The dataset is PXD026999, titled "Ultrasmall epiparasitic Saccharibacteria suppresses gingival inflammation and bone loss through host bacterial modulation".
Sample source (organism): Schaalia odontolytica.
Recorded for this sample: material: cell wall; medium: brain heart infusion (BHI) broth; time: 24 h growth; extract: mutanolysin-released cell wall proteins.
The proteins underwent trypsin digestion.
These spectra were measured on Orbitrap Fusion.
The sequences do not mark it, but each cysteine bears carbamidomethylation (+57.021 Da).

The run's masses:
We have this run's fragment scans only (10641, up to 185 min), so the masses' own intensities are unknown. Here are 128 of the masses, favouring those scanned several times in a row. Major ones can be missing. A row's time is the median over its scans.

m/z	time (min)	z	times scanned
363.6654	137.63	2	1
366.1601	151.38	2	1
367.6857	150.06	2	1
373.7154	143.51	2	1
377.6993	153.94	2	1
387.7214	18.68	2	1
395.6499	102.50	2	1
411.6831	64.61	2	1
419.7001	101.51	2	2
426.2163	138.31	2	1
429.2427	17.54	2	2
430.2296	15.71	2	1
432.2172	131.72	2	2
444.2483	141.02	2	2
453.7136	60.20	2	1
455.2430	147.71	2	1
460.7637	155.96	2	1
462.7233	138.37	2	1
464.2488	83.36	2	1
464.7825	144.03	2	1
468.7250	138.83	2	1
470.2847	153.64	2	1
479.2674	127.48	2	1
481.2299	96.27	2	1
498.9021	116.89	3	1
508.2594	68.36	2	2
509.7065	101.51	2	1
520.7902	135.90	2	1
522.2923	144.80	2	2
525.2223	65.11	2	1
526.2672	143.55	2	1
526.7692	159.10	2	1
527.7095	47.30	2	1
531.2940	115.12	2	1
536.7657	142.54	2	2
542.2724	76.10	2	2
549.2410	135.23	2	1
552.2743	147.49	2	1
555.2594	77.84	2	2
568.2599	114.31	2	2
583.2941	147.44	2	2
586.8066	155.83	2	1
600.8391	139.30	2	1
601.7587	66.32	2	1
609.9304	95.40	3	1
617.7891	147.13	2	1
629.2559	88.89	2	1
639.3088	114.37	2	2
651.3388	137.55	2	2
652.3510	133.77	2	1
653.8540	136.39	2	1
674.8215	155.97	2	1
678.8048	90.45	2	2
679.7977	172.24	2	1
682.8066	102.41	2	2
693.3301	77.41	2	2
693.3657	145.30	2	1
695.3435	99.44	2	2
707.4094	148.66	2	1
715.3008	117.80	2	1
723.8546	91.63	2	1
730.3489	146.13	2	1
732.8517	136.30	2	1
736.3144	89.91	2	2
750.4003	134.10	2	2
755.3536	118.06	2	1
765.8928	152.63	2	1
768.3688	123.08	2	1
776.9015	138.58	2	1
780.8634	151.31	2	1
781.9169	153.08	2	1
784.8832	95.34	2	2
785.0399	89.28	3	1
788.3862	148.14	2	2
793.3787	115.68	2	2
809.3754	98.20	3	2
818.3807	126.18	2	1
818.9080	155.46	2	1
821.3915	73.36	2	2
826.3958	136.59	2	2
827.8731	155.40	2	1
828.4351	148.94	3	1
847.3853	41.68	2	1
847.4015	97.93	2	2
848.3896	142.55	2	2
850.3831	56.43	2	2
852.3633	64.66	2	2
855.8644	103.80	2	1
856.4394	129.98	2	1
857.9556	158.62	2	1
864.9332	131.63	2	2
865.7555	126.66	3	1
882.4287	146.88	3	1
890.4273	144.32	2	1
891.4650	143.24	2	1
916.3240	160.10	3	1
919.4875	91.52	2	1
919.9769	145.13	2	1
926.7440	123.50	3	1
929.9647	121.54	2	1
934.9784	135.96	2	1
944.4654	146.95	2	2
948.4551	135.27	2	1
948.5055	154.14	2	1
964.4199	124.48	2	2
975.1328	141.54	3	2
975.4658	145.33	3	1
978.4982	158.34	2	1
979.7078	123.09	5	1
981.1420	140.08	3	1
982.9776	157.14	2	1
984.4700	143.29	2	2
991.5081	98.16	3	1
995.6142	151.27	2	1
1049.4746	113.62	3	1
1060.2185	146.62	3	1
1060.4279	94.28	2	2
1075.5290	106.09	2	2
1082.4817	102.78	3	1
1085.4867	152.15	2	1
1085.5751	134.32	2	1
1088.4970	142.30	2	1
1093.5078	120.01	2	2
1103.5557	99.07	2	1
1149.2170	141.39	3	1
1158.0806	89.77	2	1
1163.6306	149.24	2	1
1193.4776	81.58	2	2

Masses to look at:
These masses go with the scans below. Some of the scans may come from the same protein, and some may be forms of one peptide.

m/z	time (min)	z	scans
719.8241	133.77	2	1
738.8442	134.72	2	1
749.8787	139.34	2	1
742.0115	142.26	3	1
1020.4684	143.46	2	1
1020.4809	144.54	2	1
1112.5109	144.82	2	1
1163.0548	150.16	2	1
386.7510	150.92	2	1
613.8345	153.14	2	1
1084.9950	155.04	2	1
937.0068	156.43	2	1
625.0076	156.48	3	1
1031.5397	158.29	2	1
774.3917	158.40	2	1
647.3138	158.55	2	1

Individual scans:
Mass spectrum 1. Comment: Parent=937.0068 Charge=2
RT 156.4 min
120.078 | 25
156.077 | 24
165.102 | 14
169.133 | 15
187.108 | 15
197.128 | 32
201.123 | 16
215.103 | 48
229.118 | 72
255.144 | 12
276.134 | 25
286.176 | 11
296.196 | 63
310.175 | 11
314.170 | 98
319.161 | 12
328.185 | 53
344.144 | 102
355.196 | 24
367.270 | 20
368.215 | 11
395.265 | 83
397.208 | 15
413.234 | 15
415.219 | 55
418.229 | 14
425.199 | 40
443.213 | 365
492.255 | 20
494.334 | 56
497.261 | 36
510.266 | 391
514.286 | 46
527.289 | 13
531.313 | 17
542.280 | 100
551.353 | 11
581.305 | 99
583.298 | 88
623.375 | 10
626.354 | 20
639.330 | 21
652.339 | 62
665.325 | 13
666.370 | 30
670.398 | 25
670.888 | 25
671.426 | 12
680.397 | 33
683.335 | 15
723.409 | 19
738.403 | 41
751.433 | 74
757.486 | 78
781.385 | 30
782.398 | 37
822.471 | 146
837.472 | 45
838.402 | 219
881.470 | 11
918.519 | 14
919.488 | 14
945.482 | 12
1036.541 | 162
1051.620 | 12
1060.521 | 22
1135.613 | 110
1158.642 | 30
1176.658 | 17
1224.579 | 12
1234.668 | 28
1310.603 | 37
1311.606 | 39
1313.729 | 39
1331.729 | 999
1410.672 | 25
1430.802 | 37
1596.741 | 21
Peptide candidates:
1. VDVEVPVVVVGEAAPGTVH, 0.99
Source protein: Large ribosomal subunit protein bL25 (rplY, A0A0V8RS56)
Peak annotations: 156.08 = y1, 169.13 = internal-VP-CO, 187.11 = a2, 197.13 = internal-VP, 201.12 = internal-TV, 215.10 = b2, 229.12 = internal-VE, 255.14 = y2, 286.18 = a3, 296.20 = internal-VPV, 310.18 = internal-VEV-H2O, 314.17 = b3, 328.19 = internal-VEV, 344.14 = internal-DVE, 355.20 = internal-PGTV, 395.27 = internal-VPVV, 415.22 = a4, 425.20 = b4-H2O, 443.21 = b4, 492.26 = y5-H2O, 494.33 = internal-PVVVV, 510.27 = y5, 514.29 = a5, 542.28 = b5, 551.35 = internal-PVVVVG, 581.31 = y6, 639.33 = b6, 652.34 = y7, 666.37 = y14++, 738.40 = b7, 781.39 = y8, 837.47 = b8, 838.40 = y9, 918.52 = b9-H2O, 1036.54 = y11, 1135.61 = y12, 1234.67 = y13, 1313.73 = y14-H2O, 1331.73 = y14, 1430.80 = y15

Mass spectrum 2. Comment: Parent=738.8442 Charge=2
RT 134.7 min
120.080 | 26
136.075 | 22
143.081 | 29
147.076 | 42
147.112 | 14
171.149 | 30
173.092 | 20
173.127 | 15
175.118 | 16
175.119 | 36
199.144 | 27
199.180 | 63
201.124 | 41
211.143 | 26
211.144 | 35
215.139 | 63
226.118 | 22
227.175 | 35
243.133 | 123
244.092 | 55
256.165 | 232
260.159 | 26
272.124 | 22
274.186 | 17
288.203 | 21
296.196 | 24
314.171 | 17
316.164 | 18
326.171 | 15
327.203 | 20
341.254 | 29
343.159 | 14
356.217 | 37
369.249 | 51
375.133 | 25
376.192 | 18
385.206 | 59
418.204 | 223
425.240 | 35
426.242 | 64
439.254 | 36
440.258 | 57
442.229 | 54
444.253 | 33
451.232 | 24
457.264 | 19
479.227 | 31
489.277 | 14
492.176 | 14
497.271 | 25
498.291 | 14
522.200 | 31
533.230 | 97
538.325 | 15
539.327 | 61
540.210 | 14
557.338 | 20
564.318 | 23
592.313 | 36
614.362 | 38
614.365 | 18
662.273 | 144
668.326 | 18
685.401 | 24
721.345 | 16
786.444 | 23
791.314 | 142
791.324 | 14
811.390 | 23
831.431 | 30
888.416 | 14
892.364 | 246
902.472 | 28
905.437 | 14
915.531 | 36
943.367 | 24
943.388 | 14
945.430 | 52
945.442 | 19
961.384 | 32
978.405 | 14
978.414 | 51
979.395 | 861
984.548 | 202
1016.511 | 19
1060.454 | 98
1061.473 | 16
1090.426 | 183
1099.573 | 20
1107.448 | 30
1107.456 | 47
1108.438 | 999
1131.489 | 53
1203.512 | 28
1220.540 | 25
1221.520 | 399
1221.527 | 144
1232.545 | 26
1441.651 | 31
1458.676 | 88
Peptide candidates:
1. ATATADGGYSFEGTK as its M+1 isotope, 0.75
Source protein: Acyl-CoA dehydrogenase (APY09_02025, A0A0V8RYQ8), if the peptide is right
Peak annotations: 120.08 = immonium F, 136.08 = immonium Y, 147.11 = y1, 173.09 = b2, 226.12 = b3-H2O, 668.33 = y6, 888.42 = y8, 945.43 = y9, 1060.45 = y10, 1131.49 = y11, 1232.55 = y12

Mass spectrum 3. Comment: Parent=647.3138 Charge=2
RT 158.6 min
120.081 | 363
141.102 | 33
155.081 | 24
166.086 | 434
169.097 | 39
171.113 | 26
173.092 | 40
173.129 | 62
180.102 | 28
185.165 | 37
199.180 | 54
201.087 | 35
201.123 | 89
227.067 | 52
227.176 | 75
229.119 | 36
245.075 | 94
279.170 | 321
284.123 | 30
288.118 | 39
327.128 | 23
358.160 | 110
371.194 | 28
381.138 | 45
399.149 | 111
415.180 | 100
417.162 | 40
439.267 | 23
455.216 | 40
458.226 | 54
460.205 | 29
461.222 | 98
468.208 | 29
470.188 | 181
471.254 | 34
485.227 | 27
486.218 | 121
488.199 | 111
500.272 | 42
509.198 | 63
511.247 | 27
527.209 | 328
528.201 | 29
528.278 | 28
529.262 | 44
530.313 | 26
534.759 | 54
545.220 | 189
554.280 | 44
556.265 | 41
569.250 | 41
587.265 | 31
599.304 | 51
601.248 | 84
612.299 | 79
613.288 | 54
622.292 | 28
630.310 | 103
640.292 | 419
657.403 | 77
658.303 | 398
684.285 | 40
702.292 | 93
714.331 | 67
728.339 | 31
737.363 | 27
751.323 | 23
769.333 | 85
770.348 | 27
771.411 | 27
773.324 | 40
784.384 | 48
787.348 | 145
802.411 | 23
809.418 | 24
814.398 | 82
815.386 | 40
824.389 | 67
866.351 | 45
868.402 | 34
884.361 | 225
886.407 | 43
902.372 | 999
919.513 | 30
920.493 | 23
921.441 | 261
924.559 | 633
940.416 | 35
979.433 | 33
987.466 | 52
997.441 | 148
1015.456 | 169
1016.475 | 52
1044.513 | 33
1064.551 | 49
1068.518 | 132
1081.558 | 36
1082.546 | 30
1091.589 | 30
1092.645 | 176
Peptide candidates:
1. EATDAGIEDILF, 0.99
Source protein: UTP--glucose-1-phosphate uridylyltransferase (CYJ22_02780, A0A2I1I1P3)
Peak annotations: 120.08 = immonium F, 166.09 = y1, 171.11 = internal-GI, 173.09 = a2, 199.18 = internal-IL-CO, 201.09 = b2, 201.12 = internal-DI-CO, 227.07 = internal-ED-H2O, 227.18 = internal-IL, 229.12 = internal-DI, 245.08 = internal-ED, 279.17 = y2, 284.12 = b3-H2O, 288.12 = internal-ATD, 358.16 = internal-IED, 371.19 = internal-AGIE, 399.15 = b4-H2O, 415.18 = internal-GIED, 417.16 = b4, 460.21 = a5, 470.19 = b5-H2O, 488.20 = b5, 527.21 = b6-H2O, 545.22 = b6, 630.31 = a7, 640.29 = b7-H2O, 658.30 = b7, 769.33 = b8-H2O, 787.35 = b8, 884.36 = b9-H2O, 902.37 = b9, 987.47 = a10, 997.44 = b10-H2O, 1015.46 = b10

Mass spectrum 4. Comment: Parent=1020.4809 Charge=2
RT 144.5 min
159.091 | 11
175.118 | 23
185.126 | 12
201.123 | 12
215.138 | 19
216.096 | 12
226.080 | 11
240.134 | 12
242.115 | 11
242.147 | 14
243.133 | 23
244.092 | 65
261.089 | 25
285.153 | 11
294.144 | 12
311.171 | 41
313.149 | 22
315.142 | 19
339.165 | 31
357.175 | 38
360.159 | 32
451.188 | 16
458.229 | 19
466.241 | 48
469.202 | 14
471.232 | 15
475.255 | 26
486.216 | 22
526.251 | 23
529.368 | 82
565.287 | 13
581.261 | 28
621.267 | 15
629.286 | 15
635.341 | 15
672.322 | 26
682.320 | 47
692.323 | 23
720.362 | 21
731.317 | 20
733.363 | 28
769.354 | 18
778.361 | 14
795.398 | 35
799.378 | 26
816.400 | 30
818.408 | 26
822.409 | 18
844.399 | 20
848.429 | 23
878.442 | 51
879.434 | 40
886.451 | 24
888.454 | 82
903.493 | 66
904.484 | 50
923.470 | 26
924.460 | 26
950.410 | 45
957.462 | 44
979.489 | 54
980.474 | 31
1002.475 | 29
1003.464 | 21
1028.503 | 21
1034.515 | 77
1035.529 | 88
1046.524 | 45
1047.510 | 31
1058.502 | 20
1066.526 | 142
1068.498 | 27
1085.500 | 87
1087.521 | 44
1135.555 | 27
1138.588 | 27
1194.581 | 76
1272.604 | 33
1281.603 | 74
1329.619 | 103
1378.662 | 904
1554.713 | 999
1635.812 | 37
Peptide candidates:
1. ENIEPGAGGEYQLTDGYAR, 0.90
Source protein: UTP--glucose-1-phosphate uridylyltransferase (CYJ22_02780, A0A2I1I1P3)
Peak annotations: 175.12 = y1, 216.10 = a2, 226.08 = b2-H2O, 244.09 = b2, 339.17 = b3-H2O, 357.18 = b3, 466.24 = y4, 469.20 = b4-NH3, 486.22 = b4, 581.26 = y5, 682.32 = y6, 692.32 = y13-NH3++, 769.35 = y15-NH3++, 778.36 = y7-NH3, 795.40 = y7, 923.47 = y8, 1068.50 = y9-H2O, 1272.60 = y11, 1329.62 = y12, 1554.71 = y15

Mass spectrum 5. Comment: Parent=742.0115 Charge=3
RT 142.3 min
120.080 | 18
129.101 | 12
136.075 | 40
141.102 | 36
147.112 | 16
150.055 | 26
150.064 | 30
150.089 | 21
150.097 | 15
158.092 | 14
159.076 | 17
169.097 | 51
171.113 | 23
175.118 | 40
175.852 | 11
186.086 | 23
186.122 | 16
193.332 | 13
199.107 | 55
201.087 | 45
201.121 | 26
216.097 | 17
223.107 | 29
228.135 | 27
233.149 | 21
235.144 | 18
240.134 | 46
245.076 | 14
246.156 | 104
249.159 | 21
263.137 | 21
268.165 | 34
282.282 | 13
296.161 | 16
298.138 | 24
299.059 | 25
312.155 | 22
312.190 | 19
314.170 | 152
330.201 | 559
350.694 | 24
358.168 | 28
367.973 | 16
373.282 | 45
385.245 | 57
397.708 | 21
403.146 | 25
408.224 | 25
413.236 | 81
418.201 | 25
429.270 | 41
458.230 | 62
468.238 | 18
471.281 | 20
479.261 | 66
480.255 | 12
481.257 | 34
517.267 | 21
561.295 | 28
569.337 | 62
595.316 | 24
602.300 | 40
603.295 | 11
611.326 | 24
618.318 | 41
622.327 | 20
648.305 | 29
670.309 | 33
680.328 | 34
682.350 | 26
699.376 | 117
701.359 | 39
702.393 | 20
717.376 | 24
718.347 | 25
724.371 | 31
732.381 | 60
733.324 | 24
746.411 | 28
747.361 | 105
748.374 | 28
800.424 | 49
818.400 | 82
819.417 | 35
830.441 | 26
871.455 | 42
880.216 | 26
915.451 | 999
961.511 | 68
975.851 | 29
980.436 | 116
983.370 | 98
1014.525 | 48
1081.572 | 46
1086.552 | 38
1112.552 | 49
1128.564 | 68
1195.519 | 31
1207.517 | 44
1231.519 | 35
Peptide candidates:
1. MDQSTYEQINVPAETVGDAR, 0.99
Source protein: Elongation factor P (efp, A0A0V8RR09)
Peak annotations: 136.08 = immonium Y, 158.09 = y1-NH3, 175.12 = y1, 246.16 = y2, 268.17 = internal-VPA, 298.14 = internal-PAE, 418.20 = y4, 458.23 = y9++, 517.27 = y5, 618.32 = y6, 747.36 = y7, 818.40 = y8, 915.45 = y9, 983.37 = b8, 1014.53 = y10, 1128.56 = y11

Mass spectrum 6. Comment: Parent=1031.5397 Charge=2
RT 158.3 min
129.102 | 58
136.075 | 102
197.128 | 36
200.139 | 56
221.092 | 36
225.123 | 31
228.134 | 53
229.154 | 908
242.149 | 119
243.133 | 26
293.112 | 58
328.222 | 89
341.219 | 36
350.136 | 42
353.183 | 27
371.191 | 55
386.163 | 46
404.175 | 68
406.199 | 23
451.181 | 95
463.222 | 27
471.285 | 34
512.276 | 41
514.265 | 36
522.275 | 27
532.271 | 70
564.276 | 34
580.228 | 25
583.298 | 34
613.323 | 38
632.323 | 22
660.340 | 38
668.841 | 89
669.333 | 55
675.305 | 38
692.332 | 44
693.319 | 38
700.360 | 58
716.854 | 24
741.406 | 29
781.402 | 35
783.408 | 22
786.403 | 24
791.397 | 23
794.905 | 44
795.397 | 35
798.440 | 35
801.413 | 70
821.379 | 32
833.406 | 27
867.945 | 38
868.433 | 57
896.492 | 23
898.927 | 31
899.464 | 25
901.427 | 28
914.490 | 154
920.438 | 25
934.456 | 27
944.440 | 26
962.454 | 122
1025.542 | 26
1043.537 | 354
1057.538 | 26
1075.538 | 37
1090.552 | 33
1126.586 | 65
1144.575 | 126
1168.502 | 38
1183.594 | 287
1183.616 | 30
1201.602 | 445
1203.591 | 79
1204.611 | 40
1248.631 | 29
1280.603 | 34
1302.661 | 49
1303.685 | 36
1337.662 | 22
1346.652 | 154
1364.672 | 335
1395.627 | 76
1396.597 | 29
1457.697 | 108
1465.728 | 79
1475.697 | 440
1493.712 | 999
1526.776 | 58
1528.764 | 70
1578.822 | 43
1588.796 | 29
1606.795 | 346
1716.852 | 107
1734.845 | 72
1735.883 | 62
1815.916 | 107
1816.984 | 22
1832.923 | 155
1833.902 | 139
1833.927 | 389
Peptide candidates:
1. SSAGTKPATLETGYEIQVPL, 0.99
Source protein: Elongation factor P (efp, A0A0V8RR09)
Peak annotations: 136.08 = immonium Y, 197.13 = internal-VP, 200.14 = internal-QV-CO, 221.09 = internal-GY, 225.12 = internal-LE-H2O, 228.13 = internal-QV, 229.15 = y2, 242.15 = internal-IQ, 243.13 = internal-LE, 293.11 = internal-YE, 328.22 = y3, 341.22 = internal-IQV, 350.14 = internal-GYE, 353.18 = internal-EIQ-H2O, 371.19 = internal-EIQ, 386.16 = b5-H2O, 404.18 = b5, 406.20 = internal-YEI, 451.18 = internal-ETGY, 514.27 = b6-H2O, 522.28 = b11++, 532.27 = b6, 564.28 = b12-NH3++, 613.32 = internal-PATLET, 700.36 = b8, 783.41 = b9-H2O, 794.91 = b16-H2O++, 795.40 = b16-NH3++, 801.41 = b9, 867.95 = b17++, 896.49 = b10-H2O, 914.49 = b10, 1025.54 = b11-H2O, 1043.54 = b11, 1126.59 = b12-H2O, 1144.58 = b12, 1183.59 = b13-H2O, 1201.60 = b13, 1346.65 = b14-H2O, 1364.67 = b14, 1475.70 = b15-H2O, 1493.71 = b15, 1588.80 = b16-H2O, 1606.80 = b16, 1716.85 = b17-H2O, 1734.85 = b17, 1815.92 = b18-H2O, 1816.98 = y17, 1833.93 = b18

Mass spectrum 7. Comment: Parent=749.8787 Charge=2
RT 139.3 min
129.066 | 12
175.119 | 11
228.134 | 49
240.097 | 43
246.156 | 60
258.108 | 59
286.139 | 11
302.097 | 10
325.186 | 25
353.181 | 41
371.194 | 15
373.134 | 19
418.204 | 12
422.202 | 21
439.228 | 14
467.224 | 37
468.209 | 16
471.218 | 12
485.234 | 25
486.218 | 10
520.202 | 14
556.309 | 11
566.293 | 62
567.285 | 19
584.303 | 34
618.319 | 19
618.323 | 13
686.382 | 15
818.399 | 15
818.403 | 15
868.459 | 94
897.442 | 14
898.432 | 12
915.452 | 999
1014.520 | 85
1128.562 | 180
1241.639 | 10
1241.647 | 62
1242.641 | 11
Against scan 5, this peptide measures about 725.27 Da lighter. Recurring here: scan 5's y1, y2, y4, y6, y8, y9, y10 and y11. Shifted by that mass: scan 5's b8 to 258.11 (b2 here).
Peptide candidates:
1. EQINVPAETVGDAR, 0.99
Source protein: Elongation factor P (efp, A0A0V8RR09)
Peak annotations: 175.12 = y1, 228.13 = internal-IN, 240.10 = b2-H2O, 246.16 = y2, 258.11 = b2, 353.18 = b3-H2O, 371.19 = b3, 418.20 = y4, 467.22 = b4-H2O, 468.21 = b4-NH3, 485.23 = b4, 556.31 = a5, 566.29 = b5-H2O, 584.30 = b5, 618.32 = y6, 818.40 = y8, 897.44 = y9-H2O, 898.43 = y9-NH3, 915.45 = y9, 1014.52 = y10, 1128.56 = y11, 1241.65 = y12, 1242.64 = y12 isotope

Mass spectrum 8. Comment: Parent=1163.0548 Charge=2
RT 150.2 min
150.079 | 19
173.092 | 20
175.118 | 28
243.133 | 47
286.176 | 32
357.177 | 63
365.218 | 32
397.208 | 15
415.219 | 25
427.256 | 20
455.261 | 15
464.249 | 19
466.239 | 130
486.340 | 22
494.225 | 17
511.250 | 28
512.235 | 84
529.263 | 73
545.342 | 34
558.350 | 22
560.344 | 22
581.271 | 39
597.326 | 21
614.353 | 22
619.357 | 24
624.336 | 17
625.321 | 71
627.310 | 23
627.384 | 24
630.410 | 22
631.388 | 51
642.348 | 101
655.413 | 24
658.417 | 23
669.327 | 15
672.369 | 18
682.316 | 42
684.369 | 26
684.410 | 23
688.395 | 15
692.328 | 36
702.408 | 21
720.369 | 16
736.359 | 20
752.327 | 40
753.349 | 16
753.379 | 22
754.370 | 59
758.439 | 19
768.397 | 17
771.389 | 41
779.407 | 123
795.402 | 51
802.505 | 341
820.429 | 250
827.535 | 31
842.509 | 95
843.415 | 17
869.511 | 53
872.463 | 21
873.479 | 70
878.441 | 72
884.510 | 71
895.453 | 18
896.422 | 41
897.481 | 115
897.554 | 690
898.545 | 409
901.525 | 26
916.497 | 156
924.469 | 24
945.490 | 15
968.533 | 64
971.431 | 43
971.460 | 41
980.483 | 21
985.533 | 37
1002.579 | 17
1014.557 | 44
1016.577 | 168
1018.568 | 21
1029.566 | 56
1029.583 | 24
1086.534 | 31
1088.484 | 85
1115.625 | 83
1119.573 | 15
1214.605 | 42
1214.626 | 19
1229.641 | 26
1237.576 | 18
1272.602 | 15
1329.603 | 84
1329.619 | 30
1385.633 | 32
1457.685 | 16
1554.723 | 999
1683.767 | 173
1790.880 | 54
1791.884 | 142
Relative to scan 4, this peptide measures about 285.15 Da heavier. The peaks in common include scan 4's y1, y4, y5, y6, y7, y11, y12 and y15.
Peptide candidates:
1. TALENIEPGAGGEYQLTDGYAR, 0.99
Source protein: UTP--glucose-1-phosphate uridylyltransferase (CYJ22_02780, A0A2I1I1P3)
Peak annotations: 173.09 = b2, 175.12 = y1, 286.18 = b3, 357.18 = internal-LEN, 397.21 = b4-H2O, 415.22 = b4, 466.24 = y4, 511.25 = b5-H2O, 512.24 = b5-NH3, 529.26 = b5, 581.27 = y5, 614.35 = a6, 624.34 = b6-H2O, 625.32 = b6-NH3, 642.35 = b6, 682.32 = y6, 753.38 = b7-H2O, 754.37 = b7-NH3, 771.39 = b7, 795.40 = y7, 1086.53 = y9, 1272.60 = y11, 1329.60 = y12, 1385.63 = b14-NH3, 1457.69 = y14, 1554.72 = y15, 1683.77 = y16

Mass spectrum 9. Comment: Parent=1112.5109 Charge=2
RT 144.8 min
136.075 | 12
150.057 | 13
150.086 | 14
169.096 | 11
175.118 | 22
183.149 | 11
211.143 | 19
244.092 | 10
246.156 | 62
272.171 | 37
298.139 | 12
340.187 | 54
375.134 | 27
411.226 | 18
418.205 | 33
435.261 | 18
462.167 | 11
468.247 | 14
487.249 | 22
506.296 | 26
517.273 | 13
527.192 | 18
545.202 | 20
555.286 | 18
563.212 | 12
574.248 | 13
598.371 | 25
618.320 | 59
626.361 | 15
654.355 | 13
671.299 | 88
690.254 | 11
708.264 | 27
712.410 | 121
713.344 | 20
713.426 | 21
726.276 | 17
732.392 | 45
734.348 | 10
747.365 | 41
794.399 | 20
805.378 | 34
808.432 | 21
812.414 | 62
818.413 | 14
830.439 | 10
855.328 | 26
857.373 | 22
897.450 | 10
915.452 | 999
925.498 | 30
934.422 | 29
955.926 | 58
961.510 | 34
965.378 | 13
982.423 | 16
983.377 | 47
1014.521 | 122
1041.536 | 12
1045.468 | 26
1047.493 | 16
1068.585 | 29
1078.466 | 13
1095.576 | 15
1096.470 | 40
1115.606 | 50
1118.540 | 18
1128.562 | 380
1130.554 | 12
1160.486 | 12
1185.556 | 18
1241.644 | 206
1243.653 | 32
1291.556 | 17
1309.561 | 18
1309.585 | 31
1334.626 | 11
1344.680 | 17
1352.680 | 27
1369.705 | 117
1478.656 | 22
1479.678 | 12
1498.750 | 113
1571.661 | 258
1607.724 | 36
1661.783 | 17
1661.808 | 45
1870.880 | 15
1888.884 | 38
Same neutral mass as scan 5, in a different charge state, but 3 min later. The peaks in common include scan 5's y2, y4, y5, y6, y7, y9, y10 and y11.
Peptide candidates:
1. MDQSTYEQINVPAETVGDAR, 0.99
Source protein: Elongation factor P (efp, A0A0V8RR09)
Peak annotations: 136.08 = immonium Y, 169.10 = internal-PA, 175.12 = y1, 244.09 = internal-DQ, 246.16 = y2, 298.14 = internal-PAE, 375.13 = b3, 418.21 = y4, 462.17 = b4, 517.27 = y5, 545.20 = b5-H2O, 563.21 = b5, 618.32 = y6, 708.26 = b6-H2O, 726.28 = b6, 747.37 = y7, 897.45 = y9-H2O, 915.45 = y9, 983.38 = b8, 1014.52 = y10, 1096.47 = b9, 1128.56 = y11, 1241.64 = y12, 1291.56 = b11-H2O, 1309.56 = b11, 1352.68 = y13-NH3, 1369.71 = y13, 1498.75 = y14, 1661.81 = y15

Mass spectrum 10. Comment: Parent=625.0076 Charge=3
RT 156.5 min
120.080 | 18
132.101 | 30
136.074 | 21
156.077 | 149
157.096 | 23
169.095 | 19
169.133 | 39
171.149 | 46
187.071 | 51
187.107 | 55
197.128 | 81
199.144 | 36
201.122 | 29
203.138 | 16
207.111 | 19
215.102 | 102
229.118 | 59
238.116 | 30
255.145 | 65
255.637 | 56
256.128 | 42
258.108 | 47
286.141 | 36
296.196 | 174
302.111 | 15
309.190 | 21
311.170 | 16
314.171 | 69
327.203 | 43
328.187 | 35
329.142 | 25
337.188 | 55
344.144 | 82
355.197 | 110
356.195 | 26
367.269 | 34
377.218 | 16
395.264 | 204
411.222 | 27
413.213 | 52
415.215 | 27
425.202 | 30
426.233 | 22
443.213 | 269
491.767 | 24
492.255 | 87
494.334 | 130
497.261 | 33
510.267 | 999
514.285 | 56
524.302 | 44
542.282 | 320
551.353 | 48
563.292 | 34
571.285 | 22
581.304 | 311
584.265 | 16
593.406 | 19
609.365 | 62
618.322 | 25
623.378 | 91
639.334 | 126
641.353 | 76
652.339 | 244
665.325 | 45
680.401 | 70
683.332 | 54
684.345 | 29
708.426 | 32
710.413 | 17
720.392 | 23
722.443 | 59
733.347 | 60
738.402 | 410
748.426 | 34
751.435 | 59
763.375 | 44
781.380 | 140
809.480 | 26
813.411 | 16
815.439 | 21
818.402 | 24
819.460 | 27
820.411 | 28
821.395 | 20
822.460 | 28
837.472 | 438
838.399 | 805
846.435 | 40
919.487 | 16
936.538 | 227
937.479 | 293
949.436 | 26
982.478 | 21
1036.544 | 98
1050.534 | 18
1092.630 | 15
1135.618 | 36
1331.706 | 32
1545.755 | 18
Same neutral mass as scan 1, in a different charge state and at about the same time. The peaks in common include that scan's y2, y5, y6, y7, y8, y9, y11 and y12.
Peptide candidates:
1. VDVEVPVVVVGEAAPGTVH, 0.99
Source protein: Large ribosomal subunit protein bL25 (rplY, A0A0V8RS56)
Peak annotations: 156.08 = y1, 157.10 = internal-VG, 169.10 = internal-AP, 169.13 = internal-VP-CO, 171.15 = internal-VV-CO, 187.07 = internal-GE, 187.11 = a2, 197.13 = internal-VP, 199.14 = internal-VV, 201.12 = internal-TV, 207.11 = y4++, 215.10 = b2, 229.12 = internal-VE, 238.12 = internal-PGT-H2O, 255.15 = y2, 255.64 = y5++, 256.13 = internal-PGT, 258.11 = internal-GEA, 286.14 = internal-VGE, 296.20 = internal-VPV, 314.17 = b3, 328.19 = internal-VEV, 344.14 = internal-DVE, 355.20 = internal-PGTV, 356.20 = y3, 395.26 = internal-VPVV, 413.21 = y4, 415.22 = a4, 425.20 = b4-H2O, 443.21 = b4, 492.26 = y5-H2O, 494.33 = internal-PVVVV, 510.27 = y5, 514.29 = a5, 542.28 = b5, 551.35 = internal-PVVVVG, 563.29 = y6-H2O, 581.30 = y6, 639.33 = b6, 652.34 = y7, 720.39 = b7-H2O, 738.40 = b7, 763.38 = y8-H2O, 781.38 = y8, 809.48 = a8, 819.46 = b8-H2O, 837.47 = b8, 838.40 = y9, 936.54 = b9, 937.48 = y10, 1036.54 = y11, 1092.63 = b11, 1135.62 = y12

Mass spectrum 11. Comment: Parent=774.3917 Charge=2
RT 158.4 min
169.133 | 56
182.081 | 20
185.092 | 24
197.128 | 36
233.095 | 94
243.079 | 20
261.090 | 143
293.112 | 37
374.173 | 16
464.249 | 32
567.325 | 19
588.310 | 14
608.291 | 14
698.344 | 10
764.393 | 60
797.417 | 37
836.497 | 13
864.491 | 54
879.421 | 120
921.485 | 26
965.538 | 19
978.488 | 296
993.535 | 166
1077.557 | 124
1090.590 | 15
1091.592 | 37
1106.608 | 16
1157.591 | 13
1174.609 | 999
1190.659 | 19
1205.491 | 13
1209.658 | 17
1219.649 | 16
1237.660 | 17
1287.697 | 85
Peptide candidates:
1. EMLPVVDRPSIEY, 0.99
Source protein: UTP--glucose-1-phosphate uridylyltransferase (CYJ22_02780, A0A2I1I1P3)
Peak annotations: 169.13 = internal-PV-CO, 182.08 = y1, 185.09 = internal-PS, 197.13 = internal-PV, 233.10 = a2, 243.08 = b2-H2O, 261.09 = b2, 293.11 = y2-H2O, 374.17 = b3, 567.33 = internal-PVVDR, 608.29 = y5, 764.39 = y6, 879.42 = y7, 978.49 = y8, 1077.56 = y9, 1157.59 = y10-NH3, 1174.61 = y10, 1209.66 = a11, 1219.65 = b11-H2O, 1237.66 = b11, 1287.70 = y11

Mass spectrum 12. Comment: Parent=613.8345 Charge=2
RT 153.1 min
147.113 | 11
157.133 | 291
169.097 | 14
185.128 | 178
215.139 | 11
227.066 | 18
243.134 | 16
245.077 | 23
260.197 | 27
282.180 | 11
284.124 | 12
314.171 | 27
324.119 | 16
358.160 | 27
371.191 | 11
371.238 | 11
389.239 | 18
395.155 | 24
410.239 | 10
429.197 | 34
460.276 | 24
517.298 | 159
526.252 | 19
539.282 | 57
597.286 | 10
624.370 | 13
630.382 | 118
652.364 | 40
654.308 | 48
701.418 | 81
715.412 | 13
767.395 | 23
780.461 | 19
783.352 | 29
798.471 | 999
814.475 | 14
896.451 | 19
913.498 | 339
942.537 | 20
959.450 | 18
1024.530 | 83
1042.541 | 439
Peptide candidates:
1. ALEDPALGAELK, 0.99
Source protein: UTP--glucose-1-phosphate uridylyltransferase (CYJ22_02780, A0A2I1I1P3)
Peak annotations: 147.11 = y1, 157.13 = a2, 169.10 = internal-PA, 185.13 = b2, 215.14 = internal-LE-CO, 227.07 = internal-ED-H2O, 243.13 = internal-LE, 245.08 = internal-ED, 260.20 = y2, 282.18 = internal-PAL, 284.12 = internal-DPA, 314.17 = b3, 358.16 = internal-LED, 371.19 = internal-LGAE, 389.24 = y3, 410.24 = internal-PALGA, 429.20 = b4, 460.28 = y4, 517.30 = y5, 526.25 = b5, 539.28 = internal-PALGAE, 597.29 = b6, 630.38 = y6, 701.42 = y7, 767.40 = b8, 780.46 = y8-H2O, 798.47 = y8, 913.50 = y9, 1024.53 = y10-H2O, 1042.54 = y10

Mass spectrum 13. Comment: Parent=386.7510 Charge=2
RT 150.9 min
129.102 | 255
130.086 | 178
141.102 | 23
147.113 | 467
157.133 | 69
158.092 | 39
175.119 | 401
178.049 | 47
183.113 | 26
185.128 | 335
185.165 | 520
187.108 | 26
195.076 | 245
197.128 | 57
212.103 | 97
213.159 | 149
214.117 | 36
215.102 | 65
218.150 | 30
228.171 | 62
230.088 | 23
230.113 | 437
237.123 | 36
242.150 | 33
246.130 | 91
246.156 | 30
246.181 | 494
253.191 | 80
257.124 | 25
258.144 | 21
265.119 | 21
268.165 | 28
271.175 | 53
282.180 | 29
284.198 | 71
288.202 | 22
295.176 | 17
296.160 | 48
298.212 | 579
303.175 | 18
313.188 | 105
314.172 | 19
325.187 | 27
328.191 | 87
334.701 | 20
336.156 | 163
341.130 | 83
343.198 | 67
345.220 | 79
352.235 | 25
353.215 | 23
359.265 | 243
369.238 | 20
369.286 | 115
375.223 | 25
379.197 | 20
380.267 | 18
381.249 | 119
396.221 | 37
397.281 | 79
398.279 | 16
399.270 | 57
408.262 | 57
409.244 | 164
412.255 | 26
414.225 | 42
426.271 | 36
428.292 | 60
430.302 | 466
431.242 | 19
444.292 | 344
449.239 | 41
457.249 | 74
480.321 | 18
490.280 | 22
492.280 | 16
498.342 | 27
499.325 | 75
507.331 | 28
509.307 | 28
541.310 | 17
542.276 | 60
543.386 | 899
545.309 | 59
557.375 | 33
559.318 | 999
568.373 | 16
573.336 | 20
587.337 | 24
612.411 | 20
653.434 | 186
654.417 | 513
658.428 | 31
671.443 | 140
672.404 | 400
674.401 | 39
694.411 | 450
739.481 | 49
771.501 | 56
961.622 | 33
Peptide candidates:
1. TQLALVK, 0.98
Source protein: Large ribosomal subunit protein bL25 (rplY, A0A0V8RS56)
Peak annotations: 129.10 = y1-H2O, 130.09 = y1-NH3, 147.11 = y1, 212.10 = b2-H2O, 228.17 = y2-H2O, 230.11 = b2, 246.18 = y2, 284.20 = internal-ALV, 298.21 = internal-LAL, 313.19 = internal-QLA, 325.19 = b3-H2O, 343.20 = b3, 359.27 = y3, 396.22 = b4-H2O, 397.28 = internal-LALV, 426.27 = internal-QLAL, 430.30 = y4, 509.31 = b5-H2O, 543.39 = y5, 654.42 = y6-NH3, 671.44 = y6

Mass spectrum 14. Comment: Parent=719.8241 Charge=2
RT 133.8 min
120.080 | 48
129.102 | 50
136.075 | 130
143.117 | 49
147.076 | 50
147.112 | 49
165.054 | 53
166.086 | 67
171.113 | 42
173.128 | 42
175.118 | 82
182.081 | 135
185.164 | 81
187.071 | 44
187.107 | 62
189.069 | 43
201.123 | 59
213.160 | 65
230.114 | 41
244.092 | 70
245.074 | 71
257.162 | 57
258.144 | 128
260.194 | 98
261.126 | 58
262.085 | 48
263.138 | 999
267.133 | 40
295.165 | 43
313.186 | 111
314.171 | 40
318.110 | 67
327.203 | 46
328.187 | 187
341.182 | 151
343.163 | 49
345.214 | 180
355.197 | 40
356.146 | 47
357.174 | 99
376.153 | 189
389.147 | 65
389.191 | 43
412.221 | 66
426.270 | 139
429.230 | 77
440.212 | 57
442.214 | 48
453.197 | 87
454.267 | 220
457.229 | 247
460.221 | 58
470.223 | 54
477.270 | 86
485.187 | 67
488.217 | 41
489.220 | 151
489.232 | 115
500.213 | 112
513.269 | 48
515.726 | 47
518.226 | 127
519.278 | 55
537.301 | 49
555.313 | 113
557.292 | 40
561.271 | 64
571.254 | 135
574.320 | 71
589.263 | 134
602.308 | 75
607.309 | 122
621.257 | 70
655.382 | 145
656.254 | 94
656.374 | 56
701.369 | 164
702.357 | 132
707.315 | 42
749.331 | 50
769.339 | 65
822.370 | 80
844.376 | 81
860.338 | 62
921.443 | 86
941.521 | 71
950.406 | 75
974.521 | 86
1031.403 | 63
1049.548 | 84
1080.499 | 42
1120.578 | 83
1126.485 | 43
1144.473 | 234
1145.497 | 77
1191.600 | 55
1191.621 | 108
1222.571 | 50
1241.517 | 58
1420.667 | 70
Peptide candidates:
1. M(+15.99)IDLPEEEGGGLY, 0.80
Source protein: UTP--glucose-1-phosphate uridylyltransferase (CYJ22_02780, A0A2I1I1P3), if the peptide is right
Peak annotations: 136.08 = immonium Y, 182.08 = y1, 261.13 = b2, 295.17 = y2, 376.15 = b3, 489.23 = b4, 844.38 = b7, 950.41 = y9, 1126.49 = b11-H2O, 1144.47 = b11

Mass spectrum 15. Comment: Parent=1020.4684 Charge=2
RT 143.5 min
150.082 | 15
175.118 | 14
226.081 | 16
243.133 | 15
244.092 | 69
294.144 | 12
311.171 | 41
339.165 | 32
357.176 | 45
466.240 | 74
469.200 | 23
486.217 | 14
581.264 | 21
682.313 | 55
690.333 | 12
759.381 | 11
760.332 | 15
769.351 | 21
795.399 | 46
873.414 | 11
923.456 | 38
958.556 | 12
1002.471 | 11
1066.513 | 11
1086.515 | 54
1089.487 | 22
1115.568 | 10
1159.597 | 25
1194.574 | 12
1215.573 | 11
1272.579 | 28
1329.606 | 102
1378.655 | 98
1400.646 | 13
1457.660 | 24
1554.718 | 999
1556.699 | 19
Same precursor as scan 4. The peaks in common include scan 4's y4, y5, y6, y7, y8, y11, y12 and y15.
Peptide candidates:
1. ENIEPGAGGEYQLTDGYAR, 0.99
Source protein: UTP--glucose-1-phosphate uridylyltransferase (CYJ22_02780, A0A2I1I1P3)
Peak annotations: 175.12 = y1, 226.08 = b2-H2O, 243.13 = internal-IE, 244.09 = b2, 339.17 = b3-H2O, 357.18 = b3, 466.24 = y4, 469.20 = internal-PGAGGE, 486.22 = b4, 581.26 = y5, 682.31 = y6, 769.35 = y15-NH3++, 795.40 = y7, 923.46 = y8, 1086.52 = y9, 1215.57 = y10, 1272.58 = y11, 1329.61 = y12, 1400.65 = y13, 1457.66 = y14, 1554.72 = y15, 1556.70 = b15-H2O

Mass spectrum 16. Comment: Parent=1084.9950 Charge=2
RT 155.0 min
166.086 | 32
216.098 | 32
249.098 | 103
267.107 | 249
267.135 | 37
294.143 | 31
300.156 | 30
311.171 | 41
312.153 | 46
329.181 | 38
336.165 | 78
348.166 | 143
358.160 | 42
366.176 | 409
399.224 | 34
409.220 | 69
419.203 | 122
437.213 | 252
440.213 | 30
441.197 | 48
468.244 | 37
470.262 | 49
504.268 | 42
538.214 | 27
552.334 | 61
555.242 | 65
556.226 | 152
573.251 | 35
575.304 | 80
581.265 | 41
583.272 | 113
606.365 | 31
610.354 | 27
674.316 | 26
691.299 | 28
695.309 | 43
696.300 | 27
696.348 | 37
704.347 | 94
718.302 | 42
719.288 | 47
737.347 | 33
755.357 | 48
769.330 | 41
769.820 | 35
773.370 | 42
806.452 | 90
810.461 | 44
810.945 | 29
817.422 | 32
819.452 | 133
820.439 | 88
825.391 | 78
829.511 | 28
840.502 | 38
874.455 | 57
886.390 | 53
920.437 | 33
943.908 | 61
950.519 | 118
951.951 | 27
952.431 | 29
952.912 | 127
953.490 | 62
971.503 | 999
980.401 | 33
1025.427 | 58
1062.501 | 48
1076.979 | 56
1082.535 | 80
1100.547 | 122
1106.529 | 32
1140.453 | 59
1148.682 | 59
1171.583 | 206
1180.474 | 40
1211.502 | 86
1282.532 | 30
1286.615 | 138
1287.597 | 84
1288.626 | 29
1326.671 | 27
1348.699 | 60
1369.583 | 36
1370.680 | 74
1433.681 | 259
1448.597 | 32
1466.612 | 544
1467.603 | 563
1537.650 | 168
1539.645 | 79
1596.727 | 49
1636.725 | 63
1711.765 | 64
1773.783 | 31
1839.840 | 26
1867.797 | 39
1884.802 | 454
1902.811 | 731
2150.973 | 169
Peptide candidates:
1. QSIEDYFDAEPGLEADLEK, 0.99
Source protein: UTP--glucose-1-phosphate uridylyltransferase (CYJ22_02780, A0A2I1I1P3)
Peak annotations: 216.10 = b2, 300.16 = internal-GLE, 311.17 = b3-H2O, 312.15 = b3-NH3, 329.18 = b3, 358.16 = internal-IED, 440.21 = b4-H2O, 441.20 = b4-NH3, 468.24 = internal-PGLEA, 504.27 = y4, 555.24 = b5-H2O, 556.23 = b5-NH3, 573.25 = b5, 575.30 = y5, 583.27 = internal-PGLEAD, 704.35 = y6, 718.30 = b6-H2O, 719.29 = b6-NH3, 817.42 = y7, 874.46 = y8, 953.49 = y9-H2O, 971.50 = y9, 980.40 = b8-H2O, 1082.54 = y10-H2O, 1100.55 = y10, 1171.58 = y11, 1180.47 = b10-H2O, 1286.62 = y12, 1433.68 = y13, 1596.73 = y14, 1711.77 = y15

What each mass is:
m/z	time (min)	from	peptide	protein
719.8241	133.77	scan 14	M(+15.99)IDLPEEEGGGLY (uncertain)	UTP--glucose-1-phosphate uridylyltransferase (A0A2I1I1P3), if the peptide is right
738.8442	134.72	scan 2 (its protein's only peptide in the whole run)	ATATADGGYSFEGTK as its M+1 isotope (uncertain)	Acyl-CoA dehydrogenase (A0A0V8RYQ8), if the peptide is right (rests on one peptide)
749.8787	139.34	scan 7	EQINVPAETVGDAR	efp
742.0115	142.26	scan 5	MDQSTYEQINVPAETVGDAR	efp
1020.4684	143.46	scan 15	ENIEPGAGGEYQLTDGYAR	UTP--glucose-1-phosphate uridylyltransferase (A0A2I1I1P3)
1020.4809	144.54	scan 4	ENIEPGAGGEYQLTDGYAR	UTP--glucose-1-phosphate uridylyltransferase (A0A2I1I1P3)
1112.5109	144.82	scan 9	MDQSTYEQINVPAETVGDAR	efp
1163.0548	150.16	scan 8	TALENIEPGAGGEYQLTDGYAR	UTP--glucose-1-phosphate uridylyltransferase (A0A2I1I1P3)
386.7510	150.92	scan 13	TQLALVK	rplY
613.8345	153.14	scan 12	ALEDPALGAELK	UTP--glucose-1-phosphate uridylyltransferase (A0A2I1I1P3)
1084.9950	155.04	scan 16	QSIEDYFDAEPGLEADLEK	UTP--glucose-1-phosphate uridylyltransferase (A0A2I1I1P3)
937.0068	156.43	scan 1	VDVEVPVVVVGEAAPGTVH	rplY
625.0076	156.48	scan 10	VDVEVPVVVVGEAAPGTVH	rplY
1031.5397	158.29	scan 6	SSAGTKPATLETGYEIQVPL	efp
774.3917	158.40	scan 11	EMLPVVDRPSIEY	UTP--glucose-1-phosphate uridylyltransferase (A0A2I1I1P3)
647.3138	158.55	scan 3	EATDAGIEDILF	UTP--glucose-1-phosphate uridylyltransferase (A0A2I1I1P3)

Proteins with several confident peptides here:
- Scans 1, 10 and 13: 2 peptides of Large ribosomal subunit protein bL25 (rplY, A0A0V8RS56). These scans cover residues 70-76 and 101-119 of its 202 residues.
- Scans 3, 4, 8, 11, 12, 15 and 16: 6 peptides of UTP--glucose-1-phosphate uridylyltransferase (CYJ22_02780, A0A2I1I1P3). These scans cover residues 24-36, 40-51, 58-76, 220-241 and 279-290 of its 299 residues. Scan 14 may belong here too.
- Scans 5, 6, 7 and 9: 3 peptides of Elongation factor P (efp, A0A0V8RR09). These scans cover residues 83-102 and 145-164 of its 187 residues.